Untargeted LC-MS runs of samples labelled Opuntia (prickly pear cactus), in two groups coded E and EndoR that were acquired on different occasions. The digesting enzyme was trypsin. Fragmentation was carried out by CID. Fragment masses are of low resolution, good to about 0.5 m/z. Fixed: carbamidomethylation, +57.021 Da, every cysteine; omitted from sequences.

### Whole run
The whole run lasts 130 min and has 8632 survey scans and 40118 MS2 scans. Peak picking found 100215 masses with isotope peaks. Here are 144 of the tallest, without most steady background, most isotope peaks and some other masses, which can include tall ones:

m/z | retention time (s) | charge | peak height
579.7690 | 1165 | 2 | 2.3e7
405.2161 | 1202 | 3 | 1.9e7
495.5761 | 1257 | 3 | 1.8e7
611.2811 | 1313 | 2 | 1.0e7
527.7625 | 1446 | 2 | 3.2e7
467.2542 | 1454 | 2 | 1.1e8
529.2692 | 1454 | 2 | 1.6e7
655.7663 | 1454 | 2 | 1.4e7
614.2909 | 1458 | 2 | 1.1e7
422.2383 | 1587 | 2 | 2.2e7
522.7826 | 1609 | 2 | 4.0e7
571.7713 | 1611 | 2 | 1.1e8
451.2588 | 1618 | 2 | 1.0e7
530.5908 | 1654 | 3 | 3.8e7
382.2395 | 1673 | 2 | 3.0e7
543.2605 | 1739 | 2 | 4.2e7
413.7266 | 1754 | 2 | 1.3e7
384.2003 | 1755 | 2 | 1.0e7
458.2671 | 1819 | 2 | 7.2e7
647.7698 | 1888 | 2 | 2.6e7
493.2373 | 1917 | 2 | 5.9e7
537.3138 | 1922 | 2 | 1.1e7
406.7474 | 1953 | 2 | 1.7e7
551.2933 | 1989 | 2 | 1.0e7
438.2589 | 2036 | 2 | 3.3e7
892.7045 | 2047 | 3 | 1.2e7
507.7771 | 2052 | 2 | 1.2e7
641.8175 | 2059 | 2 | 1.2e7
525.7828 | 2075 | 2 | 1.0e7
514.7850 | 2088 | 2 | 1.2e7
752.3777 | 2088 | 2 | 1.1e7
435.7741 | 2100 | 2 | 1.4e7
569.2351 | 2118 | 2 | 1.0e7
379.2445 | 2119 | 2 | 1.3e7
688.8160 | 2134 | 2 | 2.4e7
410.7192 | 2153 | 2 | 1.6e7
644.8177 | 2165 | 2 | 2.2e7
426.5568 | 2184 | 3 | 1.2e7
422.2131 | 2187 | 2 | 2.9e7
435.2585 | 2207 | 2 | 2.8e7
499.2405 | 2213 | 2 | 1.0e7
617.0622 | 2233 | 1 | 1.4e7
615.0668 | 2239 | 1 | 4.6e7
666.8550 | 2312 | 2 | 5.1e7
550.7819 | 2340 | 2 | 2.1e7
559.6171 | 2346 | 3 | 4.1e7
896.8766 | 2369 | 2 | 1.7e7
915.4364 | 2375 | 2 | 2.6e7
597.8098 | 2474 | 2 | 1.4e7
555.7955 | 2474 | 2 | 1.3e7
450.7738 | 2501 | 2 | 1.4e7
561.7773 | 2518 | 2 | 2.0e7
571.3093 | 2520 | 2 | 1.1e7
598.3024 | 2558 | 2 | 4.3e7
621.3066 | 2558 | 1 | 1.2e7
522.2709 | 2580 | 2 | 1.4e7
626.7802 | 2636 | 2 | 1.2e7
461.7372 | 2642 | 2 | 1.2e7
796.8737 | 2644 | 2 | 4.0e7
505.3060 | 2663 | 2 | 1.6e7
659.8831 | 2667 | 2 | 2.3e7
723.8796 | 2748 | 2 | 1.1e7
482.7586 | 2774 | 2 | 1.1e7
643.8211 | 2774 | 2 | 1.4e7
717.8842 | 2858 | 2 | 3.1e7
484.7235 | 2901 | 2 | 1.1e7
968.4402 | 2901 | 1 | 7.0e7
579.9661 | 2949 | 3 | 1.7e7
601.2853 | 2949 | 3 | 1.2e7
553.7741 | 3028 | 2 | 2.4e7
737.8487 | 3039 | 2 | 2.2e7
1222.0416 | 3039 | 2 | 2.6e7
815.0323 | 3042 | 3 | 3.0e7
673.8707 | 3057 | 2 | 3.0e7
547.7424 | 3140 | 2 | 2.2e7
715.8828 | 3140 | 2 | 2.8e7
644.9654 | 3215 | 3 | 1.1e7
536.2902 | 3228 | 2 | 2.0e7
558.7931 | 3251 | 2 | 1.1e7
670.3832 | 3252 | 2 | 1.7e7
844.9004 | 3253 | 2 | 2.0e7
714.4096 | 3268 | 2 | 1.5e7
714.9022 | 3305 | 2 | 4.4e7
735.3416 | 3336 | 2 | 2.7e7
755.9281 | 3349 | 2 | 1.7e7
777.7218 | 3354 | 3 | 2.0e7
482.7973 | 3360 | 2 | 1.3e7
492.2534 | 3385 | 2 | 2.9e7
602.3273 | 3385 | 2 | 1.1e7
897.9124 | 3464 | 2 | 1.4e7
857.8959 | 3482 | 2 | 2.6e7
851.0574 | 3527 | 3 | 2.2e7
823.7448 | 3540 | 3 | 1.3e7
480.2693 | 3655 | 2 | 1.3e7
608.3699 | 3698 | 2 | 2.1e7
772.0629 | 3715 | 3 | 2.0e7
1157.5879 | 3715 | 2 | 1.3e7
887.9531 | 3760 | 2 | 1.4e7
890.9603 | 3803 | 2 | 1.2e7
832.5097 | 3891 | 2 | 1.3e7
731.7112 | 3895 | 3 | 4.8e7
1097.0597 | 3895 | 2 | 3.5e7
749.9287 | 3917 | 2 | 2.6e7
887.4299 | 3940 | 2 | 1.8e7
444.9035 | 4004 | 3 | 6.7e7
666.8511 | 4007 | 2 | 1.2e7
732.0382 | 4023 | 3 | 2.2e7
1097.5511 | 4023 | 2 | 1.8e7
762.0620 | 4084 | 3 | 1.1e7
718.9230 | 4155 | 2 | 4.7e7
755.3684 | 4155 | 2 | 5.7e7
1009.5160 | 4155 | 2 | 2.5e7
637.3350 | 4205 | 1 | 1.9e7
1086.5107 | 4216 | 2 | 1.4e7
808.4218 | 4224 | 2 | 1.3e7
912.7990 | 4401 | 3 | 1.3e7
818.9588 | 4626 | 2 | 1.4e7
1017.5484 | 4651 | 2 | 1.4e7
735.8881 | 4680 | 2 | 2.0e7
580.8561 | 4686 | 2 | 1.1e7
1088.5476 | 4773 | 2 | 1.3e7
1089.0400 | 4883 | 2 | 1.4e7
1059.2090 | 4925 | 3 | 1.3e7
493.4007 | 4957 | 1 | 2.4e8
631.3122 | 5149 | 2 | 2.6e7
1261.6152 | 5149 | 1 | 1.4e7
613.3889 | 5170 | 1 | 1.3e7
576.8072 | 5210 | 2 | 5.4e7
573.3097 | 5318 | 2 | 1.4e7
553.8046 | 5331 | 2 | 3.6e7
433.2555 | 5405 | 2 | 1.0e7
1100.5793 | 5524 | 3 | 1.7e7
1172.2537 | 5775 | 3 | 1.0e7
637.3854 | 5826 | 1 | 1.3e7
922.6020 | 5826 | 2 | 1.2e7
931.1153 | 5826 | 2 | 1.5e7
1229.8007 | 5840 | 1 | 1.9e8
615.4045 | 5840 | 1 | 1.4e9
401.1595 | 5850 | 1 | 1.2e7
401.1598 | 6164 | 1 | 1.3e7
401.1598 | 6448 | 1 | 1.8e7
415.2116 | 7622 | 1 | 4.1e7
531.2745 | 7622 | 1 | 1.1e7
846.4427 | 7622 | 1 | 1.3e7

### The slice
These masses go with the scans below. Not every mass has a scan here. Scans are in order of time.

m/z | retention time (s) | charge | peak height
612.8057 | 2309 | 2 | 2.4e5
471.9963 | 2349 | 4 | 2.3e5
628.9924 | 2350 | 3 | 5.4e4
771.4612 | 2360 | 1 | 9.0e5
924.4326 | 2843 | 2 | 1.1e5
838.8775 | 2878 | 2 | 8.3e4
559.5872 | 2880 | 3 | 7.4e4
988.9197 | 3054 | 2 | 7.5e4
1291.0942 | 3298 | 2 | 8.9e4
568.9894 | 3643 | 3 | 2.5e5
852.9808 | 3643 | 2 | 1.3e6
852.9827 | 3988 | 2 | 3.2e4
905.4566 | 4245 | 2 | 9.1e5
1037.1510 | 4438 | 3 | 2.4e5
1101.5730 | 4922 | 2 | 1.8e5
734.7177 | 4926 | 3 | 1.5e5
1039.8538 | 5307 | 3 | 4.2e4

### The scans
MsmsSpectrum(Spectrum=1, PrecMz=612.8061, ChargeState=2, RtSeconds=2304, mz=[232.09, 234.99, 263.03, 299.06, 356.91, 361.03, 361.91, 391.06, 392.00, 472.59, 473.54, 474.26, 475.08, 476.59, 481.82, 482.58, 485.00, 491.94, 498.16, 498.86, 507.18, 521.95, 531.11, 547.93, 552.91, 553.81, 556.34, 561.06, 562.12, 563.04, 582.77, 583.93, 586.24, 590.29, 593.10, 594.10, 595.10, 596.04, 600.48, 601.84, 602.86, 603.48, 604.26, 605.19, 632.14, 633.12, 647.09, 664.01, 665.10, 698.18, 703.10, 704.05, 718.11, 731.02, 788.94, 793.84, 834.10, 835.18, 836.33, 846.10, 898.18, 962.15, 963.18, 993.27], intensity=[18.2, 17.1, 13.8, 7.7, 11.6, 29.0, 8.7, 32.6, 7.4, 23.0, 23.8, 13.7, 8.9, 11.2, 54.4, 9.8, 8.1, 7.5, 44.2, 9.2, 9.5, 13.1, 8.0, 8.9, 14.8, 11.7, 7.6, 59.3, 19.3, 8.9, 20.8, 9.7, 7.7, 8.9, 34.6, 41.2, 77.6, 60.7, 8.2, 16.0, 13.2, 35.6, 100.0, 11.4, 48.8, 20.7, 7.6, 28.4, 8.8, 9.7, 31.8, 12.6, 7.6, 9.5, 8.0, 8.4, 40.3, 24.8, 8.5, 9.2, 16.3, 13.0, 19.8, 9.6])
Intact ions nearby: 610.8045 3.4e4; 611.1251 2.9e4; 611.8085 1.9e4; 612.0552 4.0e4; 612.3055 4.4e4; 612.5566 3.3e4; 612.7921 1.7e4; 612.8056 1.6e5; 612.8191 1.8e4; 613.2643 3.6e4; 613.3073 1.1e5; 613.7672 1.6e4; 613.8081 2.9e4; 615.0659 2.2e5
Labelled peaks: 232.09 y2 +GR | 361.03 y3 +E | 474.26 y4 +L | 561.06 y5 +S | 632.14 y6 +A | 703.10 y7 +A | 834.10 y8 +M | 962.15 y9 +Q | 481.82 y9²⁺ | 531.11 y10²⁺ +V | 263.03 b2 +YV | 391.06 b3 +Q | 521.95 b4 +M | 593.10 b5 +A | 664.01 b6 +A | 993.27 b9 +SLE | 647.09 b6-NH3 | 234.99 a2 | 603.48 precursor-H2O²⁺ | 361.91 y3 13C | 392.00 b3 13C | 562.12 y5 13C | 633.12 y6 13C | 665.10 b6 13C | 704.05 y7 13C | 835.18 y8 13C
Possible identities:
1. YVQMAASLEGR - 0.99

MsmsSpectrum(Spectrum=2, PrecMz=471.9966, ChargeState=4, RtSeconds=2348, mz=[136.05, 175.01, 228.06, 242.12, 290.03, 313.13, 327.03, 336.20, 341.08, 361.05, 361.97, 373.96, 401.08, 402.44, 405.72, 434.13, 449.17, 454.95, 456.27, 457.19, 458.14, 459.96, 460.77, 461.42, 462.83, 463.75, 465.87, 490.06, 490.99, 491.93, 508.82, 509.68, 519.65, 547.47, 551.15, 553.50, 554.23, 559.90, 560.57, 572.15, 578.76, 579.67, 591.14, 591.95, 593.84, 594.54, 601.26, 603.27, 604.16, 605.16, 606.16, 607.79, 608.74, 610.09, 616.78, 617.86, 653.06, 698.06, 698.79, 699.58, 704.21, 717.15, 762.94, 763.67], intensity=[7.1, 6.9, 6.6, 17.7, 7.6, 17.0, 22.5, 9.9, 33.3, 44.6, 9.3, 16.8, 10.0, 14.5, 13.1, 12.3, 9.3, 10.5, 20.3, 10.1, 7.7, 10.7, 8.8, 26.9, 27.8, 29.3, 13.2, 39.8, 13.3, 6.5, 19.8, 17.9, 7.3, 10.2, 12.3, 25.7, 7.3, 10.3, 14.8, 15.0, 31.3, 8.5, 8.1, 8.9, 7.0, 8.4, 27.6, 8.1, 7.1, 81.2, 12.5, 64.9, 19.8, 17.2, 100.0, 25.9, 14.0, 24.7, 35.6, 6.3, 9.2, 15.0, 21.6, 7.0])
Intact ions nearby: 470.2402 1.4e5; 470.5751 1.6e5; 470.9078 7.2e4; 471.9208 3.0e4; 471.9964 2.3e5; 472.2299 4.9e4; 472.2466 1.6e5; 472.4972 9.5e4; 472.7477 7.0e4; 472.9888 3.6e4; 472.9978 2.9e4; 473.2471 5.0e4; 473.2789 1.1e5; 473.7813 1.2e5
Labelled peaks: 175.01 y1 +R | 290.03 y2 +D | 361.05 y3 +A | 490.06 y4 +E | 653.06 y5 +Y | 616.78 b11²⁺ | 698.79 b12²⁺ +Y | 762.94 b13²⁺ +E | 607.79 b11-H2O²⁺ | 373.96 b3 or b10³⁺ | 136.05 imm(Y) | 361.97 y3 13C | 490.99 y4 13C
Possible identities:
1. ILM(ox)HGTLHVTIYEADR - 0.99

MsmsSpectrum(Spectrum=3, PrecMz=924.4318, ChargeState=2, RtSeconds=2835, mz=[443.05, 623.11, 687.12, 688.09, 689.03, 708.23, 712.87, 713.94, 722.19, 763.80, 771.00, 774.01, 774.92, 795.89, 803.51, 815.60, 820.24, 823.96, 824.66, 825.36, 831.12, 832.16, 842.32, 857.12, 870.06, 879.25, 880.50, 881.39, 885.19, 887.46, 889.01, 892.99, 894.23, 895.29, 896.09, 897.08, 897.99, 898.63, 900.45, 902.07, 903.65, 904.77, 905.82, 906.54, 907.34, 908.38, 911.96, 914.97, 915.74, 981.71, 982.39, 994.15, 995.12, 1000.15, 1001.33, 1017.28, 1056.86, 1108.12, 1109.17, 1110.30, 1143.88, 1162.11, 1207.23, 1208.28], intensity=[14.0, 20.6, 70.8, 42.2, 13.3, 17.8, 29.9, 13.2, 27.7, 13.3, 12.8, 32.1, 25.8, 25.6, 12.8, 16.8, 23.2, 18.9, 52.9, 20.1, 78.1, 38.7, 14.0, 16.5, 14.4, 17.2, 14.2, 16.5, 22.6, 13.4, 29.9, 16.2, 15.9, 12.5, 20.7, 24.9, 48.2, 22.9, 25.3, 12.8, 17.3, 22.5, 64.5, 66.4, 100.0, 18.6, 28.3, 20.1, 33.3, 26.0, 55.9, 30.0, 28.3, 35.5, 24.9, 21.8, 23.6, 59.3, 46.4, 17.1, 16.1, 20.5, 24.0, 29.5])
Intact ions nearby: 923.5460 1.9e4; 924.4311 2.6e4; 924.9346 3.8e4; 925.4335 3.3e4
Labelled peaks: 687.12 y6 | 774.01 y7 +S | 831.12 y8 +G | 994.15 y9 +Y | 1108.12 y10 +N | 1207.23 y11 +V | 795.89 y14²⁺ +YGY | 824.66 y15²⁺ +G | 1017.28 b9 | 623.11 b6-H2O | 722.19 b7-H2O | 832.16 y8 13C | 1109.17 y10 13C
Possible identities:
1. SLGYGYVNYGSPQDATR - 0.99

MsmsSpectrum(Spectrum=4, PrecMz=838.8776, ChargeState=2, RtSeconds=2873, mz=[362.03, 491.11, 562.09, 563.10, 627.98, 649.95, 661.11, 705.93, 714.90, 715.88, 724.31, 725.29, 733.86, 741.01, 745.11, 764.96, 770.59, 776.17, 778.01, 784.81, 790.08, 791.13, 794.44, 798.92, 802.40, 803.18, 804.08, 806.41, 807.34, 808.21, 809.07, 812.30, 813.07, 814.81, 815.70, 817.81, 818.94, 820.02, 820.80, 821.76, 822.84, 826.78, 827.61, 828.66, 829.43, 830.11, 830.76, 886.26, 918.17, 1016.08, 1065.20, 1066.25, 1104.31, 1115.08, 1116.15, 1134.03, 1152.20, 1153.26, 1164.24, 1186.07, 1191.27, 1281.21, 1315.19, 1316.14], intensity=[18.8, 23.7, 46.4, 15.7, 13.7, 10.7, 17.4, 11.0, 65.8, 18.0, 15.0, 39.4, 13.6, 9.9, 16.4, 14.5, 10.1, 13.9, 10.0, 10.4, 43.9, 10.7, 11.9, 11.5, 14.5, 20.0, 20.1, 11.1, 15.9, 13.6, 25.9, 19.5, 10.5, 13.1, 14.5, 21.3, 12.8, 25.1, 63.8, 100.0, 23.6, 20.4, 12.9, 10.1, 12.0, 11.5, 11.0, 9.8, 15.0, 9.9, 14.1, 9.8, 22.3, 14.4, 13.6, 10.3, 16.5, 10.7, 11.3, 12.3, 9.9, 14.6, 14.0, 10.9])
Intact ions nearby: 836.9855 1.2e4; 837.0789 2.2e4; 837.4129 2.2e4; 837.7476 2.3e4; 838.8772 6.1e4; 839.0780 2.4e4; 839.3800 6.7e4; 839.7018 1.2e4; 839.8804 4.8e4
Labelled peaks: 362.03 y3 +SQK | 491.11 y4 +E | 562.09 y5 +A | 661.11 y6 +V | 790.08 y7 +E | 918.17 y8 +Q | 1065.20 y9 +F | 1152.20 y10 +S | 1281.21 y11 +E | 714.90 y12²⁺ +M(ox) | 1016.08 b8 | 1115.08 b9 +V | 1315.19 b11 +AE | 741.01 b6-H2O | 563.10 y5 13C | 791.13 y7 13C | 1066.25 y9 13C | 1153.26 y10 13C | 1316.14 b11 13C
Possible identities:
1. TFM(ox)ESFQEVAESQK - 0.99

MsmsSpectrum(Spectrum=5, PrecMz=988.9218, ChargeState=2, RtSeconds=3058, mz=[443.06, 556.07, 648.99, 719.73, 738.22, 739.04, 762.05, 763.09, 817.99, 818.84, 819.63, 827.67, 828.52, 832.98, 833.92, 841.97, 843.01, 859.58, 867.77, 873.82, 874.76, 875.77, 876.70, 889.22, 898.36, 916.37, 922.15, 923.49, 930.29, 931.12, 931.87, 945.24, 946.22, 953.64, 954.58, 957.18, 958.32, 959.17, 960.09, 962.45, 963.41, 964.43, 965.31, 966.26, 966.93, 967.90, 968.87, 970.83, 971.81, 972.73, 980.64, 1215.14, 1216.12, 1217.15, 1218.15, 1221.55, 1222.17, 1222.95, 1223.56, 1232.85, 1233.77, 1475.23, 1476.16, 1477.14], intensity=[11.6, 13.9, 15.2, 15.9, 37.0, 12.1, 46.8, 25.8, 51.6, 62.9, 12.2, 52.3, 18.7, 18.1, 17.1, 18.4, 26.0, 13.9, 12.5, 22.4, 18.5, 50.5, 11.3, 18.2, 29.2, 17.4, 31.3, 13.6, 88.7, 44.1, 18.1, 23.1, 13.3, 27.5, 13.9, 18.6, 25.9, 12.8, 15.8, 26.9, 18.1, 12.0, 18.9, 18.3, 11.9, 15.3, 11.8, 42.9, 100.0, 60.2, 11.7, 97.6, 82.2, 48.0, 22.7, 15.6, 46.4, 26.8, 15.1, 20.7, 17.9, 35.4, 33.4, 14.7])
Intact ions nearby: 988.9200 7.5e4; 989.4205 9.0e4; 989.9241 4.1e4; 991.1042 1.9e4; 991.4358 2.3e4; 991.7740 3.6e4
Labelled peaks: 843.01 y7 | 958.32 y8 +D | 1215.14 y10 +PC | 1475.23 y12 +PY | 738.22 y12²⁺ | 817.99 y13²⁺ +C | 875.77 y14²⁺ +D | 762.05 b6 | 930.29 b15²⁺ | 763.09 b6 13C | 959.17 y8 13C | 1216.12 y10 13C | 1476.16 y12 13C
Possible identities:
1. LIDCPYPCDNSCHNLV - 0.99

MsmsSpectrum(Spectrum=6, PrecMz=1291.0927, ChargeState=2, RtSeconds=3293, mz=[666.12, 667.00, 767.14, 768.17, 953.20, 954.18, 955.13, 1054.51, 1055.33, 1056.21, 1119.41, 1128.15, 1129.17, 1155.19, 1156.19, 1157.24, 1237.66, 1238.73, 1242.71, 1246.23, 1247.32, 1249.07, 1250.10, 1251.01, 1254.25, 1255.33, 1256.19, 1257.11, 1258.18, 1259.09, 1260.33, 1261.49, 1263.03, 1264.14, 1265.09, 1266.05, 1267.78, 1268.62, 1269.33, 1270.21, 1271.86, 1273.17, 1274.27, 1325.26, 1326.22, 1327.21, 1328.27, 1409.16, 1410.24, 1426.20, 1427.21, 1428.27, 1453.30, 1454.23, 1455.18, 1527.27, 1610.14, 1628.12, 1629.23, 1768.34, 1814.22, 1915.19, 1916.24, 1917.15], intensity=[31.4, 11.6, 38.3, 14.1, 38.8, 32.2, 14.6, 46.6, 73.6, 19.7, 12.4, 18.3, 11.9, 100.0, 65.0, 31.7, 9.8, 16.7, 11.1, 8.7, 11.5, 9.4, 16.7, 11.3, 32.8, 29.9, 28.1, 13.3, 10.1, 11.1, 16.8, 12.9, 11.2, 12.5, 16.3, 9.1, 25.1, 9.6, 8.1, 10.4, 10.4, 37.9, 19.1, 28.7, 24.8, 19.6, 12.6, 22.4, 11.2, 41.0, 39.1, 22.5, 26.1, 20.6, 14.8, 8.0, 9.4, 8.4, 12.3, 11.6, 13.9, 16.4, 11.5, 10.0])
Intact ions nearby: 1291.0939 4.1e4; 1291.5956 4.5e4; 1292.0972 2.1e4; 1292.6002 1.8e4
Labelled peaks: 666.12 y6 | 767.14 y7 +T | 953.20 y9 +GE | 1155.19 y11 +TT | 1254.25 y12 +V | 1325.26 y13 +A | 1453.30 y14 +Q | 1055.33 y20²⁺ | 1119.41 y21²⁺ +E | 1128.15 b10 | 1426.20 b13 +QAV | 1527.27 b14 +T | 1409.16 b13-NH3 | 667.00 y6 13C | 768.17 y7 13C | 1129.17 b10 13C | 1156.19 y11 13C | 1255.33 y12 13C | 1326.22 y13 13C | 1410.24 b13-NH3 13C | 1427.21 b13 13C | 1454.23 y14 13C
Possible identities:
1. DLDEPEDSNIQAVTTGETPYTSAK - 0.90

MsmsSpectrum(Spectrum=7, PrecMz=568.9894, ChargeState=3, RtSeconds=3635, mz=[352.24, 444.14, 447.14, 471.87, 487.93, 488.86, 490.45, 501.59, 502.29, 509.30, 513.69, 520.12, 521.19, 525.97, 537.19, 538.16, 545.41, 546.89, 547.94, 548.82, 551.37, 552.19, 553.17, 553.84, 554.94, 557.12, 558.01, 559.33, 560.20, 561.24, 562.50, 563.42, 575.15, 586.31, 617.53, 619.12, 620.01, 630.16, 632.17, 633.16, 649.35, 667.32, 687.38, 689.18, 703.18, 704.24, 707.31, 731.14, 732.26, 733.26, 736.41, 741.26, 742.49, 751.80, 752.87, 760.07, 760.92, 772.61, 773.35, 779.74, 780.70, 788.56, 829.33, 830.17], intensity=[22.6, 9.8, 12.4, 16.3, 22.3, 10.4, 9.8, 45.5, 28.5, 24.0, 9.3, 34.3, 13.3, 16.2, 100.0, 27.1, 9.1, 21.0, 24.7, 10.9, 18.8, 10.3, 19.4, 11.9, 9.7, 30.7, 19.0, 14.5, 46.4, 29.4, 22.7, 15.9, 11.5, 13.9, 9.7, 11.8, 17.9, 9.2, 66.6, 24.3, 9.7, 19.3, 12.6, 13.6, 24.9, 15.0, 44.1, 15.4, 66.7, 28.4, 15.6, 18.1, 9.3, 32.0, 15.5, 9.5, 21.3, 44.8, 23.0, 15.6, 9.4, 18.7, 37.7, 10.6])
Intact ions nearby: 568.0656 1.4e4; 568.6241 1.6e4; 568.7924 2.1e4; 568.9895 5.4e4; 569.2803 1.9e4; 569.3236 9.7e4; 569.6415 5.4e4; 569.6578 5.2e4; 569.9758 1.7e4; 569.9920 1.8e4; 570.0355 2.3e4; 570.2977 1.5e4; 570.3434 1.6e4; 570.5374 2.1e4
Labelled peaks: 575.15 y5 | 632.17 y6 +G | 703.18 y7 +A | 509.30 y11²⁺ | 760.92 y15²⁺ | 447.14 b4 | 560.20 b5 +L | 501.59 b10²⁺ | 537.19 b11²⁺ +A | 736.41 b15²⁺ | 779.74 b16²⁺ +S | 633.16 y6 13C | 704.24 y7 13C
Possible identities:
1. LAYVLQGTGVAGIEVSK - 0.90

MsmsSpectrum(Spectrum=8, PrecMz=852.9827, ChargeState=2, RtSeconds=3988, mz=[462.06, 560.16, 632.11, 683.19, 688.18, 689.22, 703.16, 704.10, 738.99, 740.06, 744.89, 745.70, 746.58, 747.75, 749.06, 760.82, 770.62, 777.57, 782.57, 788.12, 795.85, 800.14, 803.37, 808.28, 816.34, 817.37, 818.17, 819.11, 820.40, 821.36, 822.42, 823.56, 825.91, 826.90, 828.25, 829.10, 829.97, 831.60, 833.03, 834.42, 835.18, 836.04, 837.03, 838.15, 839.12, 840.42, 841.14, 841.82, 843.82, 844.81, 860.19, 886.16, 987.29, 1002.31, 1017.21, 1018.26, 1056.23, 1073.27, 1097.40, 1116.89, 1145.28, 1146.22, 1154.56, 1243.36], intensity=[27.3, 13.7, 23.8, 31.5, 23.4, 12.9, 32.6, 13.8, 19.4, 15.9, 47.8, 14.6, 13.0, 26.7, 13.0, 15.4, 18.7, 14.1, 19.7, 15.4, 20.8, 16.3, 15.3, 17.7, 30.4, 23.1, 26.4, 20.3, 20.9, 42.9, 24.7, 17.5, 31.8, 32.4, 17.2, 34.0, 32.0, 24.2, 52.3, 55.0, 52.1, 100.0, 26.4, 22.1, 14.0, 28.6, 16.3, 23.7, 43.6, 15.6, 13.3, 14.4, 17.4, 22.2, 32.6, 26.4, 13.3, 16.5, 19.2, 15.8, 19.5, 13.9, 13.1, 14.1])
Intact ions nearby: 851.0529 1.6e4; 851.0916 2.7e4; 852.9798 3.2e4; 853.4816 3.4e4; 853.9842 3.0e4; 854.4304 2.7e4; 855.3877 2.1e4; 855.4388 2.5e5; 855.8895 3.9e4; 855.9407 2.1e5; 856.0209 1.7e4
The same neutral mass as scan 7, at another charge, but 6 min later. Recurring here: scan 7's b5, y6, y7 and y15²⁺.
Labelled peaks: 462.06 y4 | 632.11 y6 +GI | 703.16 y7 +A | 1017.21 y11 | 1145.28 y12 +Q | 760.82 y15²⁺ +YVL | 560.16 b5 | 688.18 b6 +Q | 1002.31 b10 | 1073.27 b11 +A | 1243.36 b13 +GI | 828.25 b8-H2O | 843.82 precursor-H2O²⁺ | 689.22 b6 13C | 704.10 y7 13C | 1018.26 y11 13C | 1146.22 y12 13C
Possible identities:
1. LAYVLQGTGVAGIEVSK - 0.90

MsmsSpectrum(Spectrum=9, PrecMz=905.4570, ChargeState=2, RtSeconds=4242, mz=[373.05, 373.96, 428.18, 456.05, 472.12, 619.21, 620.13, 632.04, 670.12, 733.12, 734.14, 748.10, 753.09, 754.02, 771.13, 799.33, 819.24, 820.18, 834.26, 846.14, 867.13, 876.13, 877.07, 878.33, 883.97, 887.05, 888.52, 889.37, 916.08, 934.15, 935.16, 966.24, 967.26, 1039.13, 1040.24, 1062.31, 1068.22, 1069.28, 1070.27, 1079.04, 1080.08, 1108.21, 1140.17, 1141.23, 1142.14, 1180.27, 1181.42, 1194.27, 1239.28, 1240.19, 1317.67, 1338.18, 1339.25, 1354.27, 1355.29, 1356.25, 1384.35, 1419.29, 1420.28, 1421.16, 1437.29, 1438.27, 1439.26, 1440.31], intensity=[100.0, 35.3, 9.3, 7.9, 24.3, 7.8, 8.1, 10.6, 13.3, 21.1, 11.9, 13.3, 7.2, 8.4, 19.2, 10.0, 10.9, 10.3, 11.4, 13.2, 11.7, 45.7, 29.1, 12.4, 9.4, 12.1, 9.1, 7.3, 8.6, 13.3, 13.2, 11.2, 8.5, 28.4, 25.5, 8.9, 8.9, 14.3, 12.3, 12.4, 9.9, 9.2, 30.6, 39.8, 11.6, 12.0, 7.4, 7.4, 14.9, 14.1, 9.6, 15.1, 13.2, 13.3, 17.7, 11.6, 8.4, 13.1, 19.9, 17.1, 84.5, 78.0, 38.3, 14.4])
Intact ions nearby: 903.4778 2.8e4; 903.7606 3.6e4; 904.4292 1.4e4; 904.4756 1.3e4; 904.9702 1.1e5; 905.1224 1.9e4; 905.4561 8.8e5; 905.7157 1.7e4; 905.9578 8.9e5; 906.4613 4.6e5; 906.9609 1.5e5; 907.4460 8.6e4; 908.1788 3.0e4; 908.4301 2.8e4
Labelled peaks: 373.05 y3 +PEK | 472.12 y4 +V | 619.21 y5 +F | 748.10 y6 +E | 819.24 y7 +A | 876.13 y8 +G | 1039.13 y9 +Y | 1140.17 y10 +T | 1239.28 y11 +V | 620.13 y11²⁺ | 1354.27 y12 +D | 799.33 y14²⁺ +GW | 456.05 b4 | 670.12 b6 +DV | 771.13 b7 +T | 934.15 b8 +Y | 1062.31 b10 +GA | 1338.18 b12 +EF | 1437.29 b13 +V | 753.09 b7-H2O | 916.08 b8-H2O | 1419.29 b13-H2O | 373.96 y3 13C | 877.07 y8 13C | 1240.19 y11 13C | 1339.25 b12 13C | 1438.27 b13 13C
Possible identities:
1. VIGWDVTYGAEFVPEK - 0.99

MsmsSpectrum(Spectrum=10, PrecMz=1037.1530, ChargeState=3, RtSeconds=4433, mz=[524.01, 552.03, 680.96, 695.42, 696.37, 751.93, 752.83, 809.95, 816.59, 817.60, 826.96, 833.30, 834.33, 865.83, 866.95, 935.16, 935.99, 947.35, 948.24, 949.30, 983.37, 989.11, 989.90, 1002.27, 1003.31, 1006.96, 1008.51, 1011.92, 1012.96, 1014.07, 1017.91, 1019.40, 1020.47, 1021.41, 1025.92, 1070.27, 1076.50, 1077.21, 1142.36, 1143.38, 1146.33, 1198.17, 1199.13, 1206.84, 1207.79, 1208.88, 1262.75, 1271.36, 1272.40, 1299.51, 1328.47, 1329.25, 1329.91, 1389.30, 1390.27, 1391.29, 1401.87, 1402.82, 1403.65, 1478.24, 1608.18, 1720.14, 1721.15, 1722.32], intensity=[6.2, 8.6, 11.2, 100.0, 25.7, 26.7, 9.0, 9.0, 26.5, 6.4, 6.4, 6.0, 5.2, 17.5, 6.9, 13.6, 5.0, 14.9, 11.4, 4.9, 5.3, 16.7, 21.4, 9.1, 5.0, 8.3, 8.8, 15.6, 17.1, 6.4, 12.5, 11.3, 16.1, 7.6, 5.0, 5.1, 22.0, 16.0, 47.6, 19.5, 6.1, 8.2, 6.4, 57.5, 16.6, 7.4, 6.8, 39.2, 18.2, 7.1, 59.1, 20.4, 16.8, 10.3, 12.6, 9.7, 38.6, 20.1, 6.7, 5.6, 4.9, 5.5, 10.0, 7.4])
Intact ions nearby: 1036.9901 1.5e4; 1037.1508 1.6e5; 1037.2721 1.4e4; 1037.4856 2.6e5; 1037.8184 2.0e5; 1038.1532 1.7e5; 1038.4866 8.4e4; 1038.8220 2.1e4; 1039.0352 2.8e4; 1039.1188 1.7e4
Labelled peaks: 833.30 y7 | 695.42 y13²⁺ | 751.93 y14²⁺ +I | 816.59 y15²⁺ +E | 865.83 y16²⁺ +V | 947.35 y17²⁺ +Y | 1011.92 y18²⁺ +E | 1076.50 y19²⁺ +E | 1142.36 y20²⁺ +M | 1206.84 y21²⁺ +E | 1271.36 y22²⁺ +E | 1328.47 y23²⁺ +N | 1401.87 y24²⁺ +F | 935.16 y24³⁺ | 1008.51 y26³⁺ +GY | 1070.27 b9-NH3
Possible identities:
1. SGYFNEEMEEYVEIPSDSGITFNVKPK - 0.99

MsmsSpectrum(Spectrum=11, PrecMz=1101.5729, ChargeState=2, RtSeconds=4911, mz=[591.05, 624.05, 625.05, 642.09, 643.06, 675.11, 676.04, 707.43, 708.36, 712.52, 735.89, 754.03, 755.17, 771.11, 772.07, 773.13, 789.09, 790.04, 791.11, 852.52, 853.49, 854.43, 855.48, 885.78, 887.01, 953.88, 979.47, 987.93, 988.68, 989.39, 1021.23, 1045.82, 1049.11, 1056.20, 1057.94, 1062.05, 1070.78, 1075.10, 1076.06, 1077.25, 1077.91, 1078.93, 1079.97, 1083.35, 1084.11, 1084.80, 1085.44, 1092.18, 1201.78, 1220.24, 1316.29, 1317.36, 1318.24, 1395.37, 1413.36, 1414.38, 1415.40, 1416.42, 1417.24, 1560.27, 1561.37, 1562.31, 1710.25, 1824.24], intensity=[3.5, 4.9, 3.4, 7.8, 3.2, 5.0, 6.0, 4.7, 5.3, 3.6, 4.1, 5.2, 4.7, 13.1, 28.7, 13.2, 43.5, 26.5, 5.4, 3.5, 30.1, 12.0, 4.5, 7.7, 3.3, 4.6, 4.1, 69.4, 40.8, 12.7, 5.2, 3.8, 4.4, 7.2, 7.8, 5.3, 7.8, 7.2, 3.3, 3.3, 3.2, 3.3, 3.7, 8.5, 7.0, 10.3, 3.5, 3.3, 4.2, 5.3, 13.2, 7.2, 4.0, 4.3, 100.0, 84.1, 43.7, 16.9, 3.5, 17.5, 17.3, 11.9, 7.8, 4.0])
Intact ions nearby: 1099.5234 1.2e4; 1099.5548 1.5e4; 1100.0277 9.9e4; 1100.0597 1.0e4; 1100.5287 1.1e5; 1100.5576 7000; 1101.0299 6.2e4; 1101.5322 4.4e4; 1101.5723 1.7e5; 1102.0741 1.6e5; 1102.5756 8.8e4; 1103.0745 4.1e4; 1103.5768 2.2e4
Labelled peaks: 591.05 y5 | 1049.11 y9 | 1316.29 y12 +PGL | 1413.36 y13 +P | 987.93 y18²⁺ | 642.09 b6 | 789.09 b7 +F | 1395.37 y13-H2O | 624.05 b6-H2O | 771.11 b7-H2O | 772.07 b7-NH3 | 643.06 b6 13C | 773.13 b7-NH3 13C | 790.04 b7 13C | 1317.36 y12 13C | 1414.38 y13 13C
Possible identities:
1. LNPTSEFPPGLEDTLVLTMK - 0.90

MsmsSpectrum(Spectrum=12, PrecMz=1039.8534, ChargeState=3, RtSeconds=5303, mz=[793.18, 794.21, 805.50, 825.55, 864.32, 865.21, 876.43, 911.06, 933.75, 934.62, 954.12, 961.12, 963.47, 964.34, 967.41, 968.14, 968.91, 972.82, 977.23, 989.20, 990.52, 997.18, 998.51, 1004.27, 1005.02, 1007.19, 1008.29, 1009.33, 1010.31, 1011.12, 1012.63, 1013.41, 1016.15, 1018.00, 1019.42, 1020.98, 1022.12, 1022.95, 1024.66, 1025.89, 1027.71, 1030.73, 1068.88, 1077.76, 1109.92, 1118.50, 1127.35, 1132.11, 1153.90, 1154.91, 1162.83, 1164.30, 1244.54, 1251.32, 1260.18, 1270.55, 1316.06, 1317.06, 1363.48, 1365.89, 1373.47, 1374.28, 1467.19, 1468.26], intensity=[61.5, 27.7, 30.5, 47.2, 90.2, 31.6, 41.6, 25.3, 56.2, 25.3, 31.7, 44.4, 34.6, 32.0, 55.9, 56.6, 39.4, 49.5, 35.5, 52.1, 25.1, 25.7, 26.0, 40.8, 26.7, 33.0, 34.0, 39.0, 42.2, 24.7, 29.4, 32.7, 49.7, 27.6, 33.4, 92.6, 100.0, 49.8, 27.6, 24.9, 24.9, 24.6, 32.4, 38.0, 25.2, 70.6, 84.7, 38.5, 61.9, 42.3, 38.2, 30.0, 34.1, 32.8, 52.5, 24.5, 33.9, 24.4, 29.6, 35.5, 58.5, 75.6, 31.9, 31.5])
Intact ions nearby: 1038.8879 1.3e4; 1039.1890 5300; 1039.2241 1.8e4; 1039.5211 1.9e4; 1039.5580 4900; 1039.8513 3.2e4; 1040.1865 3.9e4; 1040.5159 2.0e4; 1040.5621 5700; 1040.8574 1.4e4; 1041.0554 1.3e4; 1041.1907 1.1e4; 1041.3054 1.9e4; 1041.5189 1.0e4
Labelled peaks: 864.32 y8 | 963.47 y9 +V | 1030.73 y19²⁺ | 1153.90 y21²⁺ +VF | 876.43 b16²⁺ | 865.21 y8 13C
Possible identities:
1. SGINPDDLVFHQLDVTDSNSVASLADFIK - 0.90

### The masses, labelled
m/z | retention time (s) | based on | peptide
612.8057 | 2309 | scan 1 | YVQMAASLEGR
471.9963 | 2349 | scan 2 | ILM(ox)HGTLHVTIYEADR
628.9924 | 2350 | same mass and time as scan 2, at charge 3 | ILM(ox)HGTLHVTIYEADR
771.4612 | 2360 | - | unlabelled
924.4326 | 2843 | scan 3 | SLGYGYVNYGSPQDATR
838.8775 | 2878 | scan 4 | TFM(ox)ESFQEVAESQK
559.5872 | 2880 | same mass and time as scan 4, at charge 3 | TFM(ox)ESFQEVAESQK
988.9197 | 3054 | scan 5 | LIDCPYPCDNSCHNLV
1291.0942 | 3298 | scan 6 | DLDEPEDSNIQAVTTGETPYTSAK
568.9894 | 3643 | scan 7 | LAYVLQGTGVAGIEVSK
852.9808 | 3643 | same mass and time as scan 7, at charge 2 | LAYVLQGTGVAGIEVSK
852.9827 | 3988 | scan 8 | LAYVLQGTGVAGIEVSK
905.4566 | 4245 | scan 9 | VIGWDVTYGAEFVPEK
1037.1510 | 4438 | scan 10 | SGYFNEEMEEYVEIPSDSGITFNVKPK
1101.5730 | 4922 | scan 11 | LNPTSEFPPGLEDTLVLTMK
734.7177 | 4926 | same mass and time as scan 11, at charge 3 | LNPTSEFPPGLEDTLVLTMK
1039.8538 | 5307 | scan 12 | SGINPDDLVFHQLDVTDSNSVASLADFIK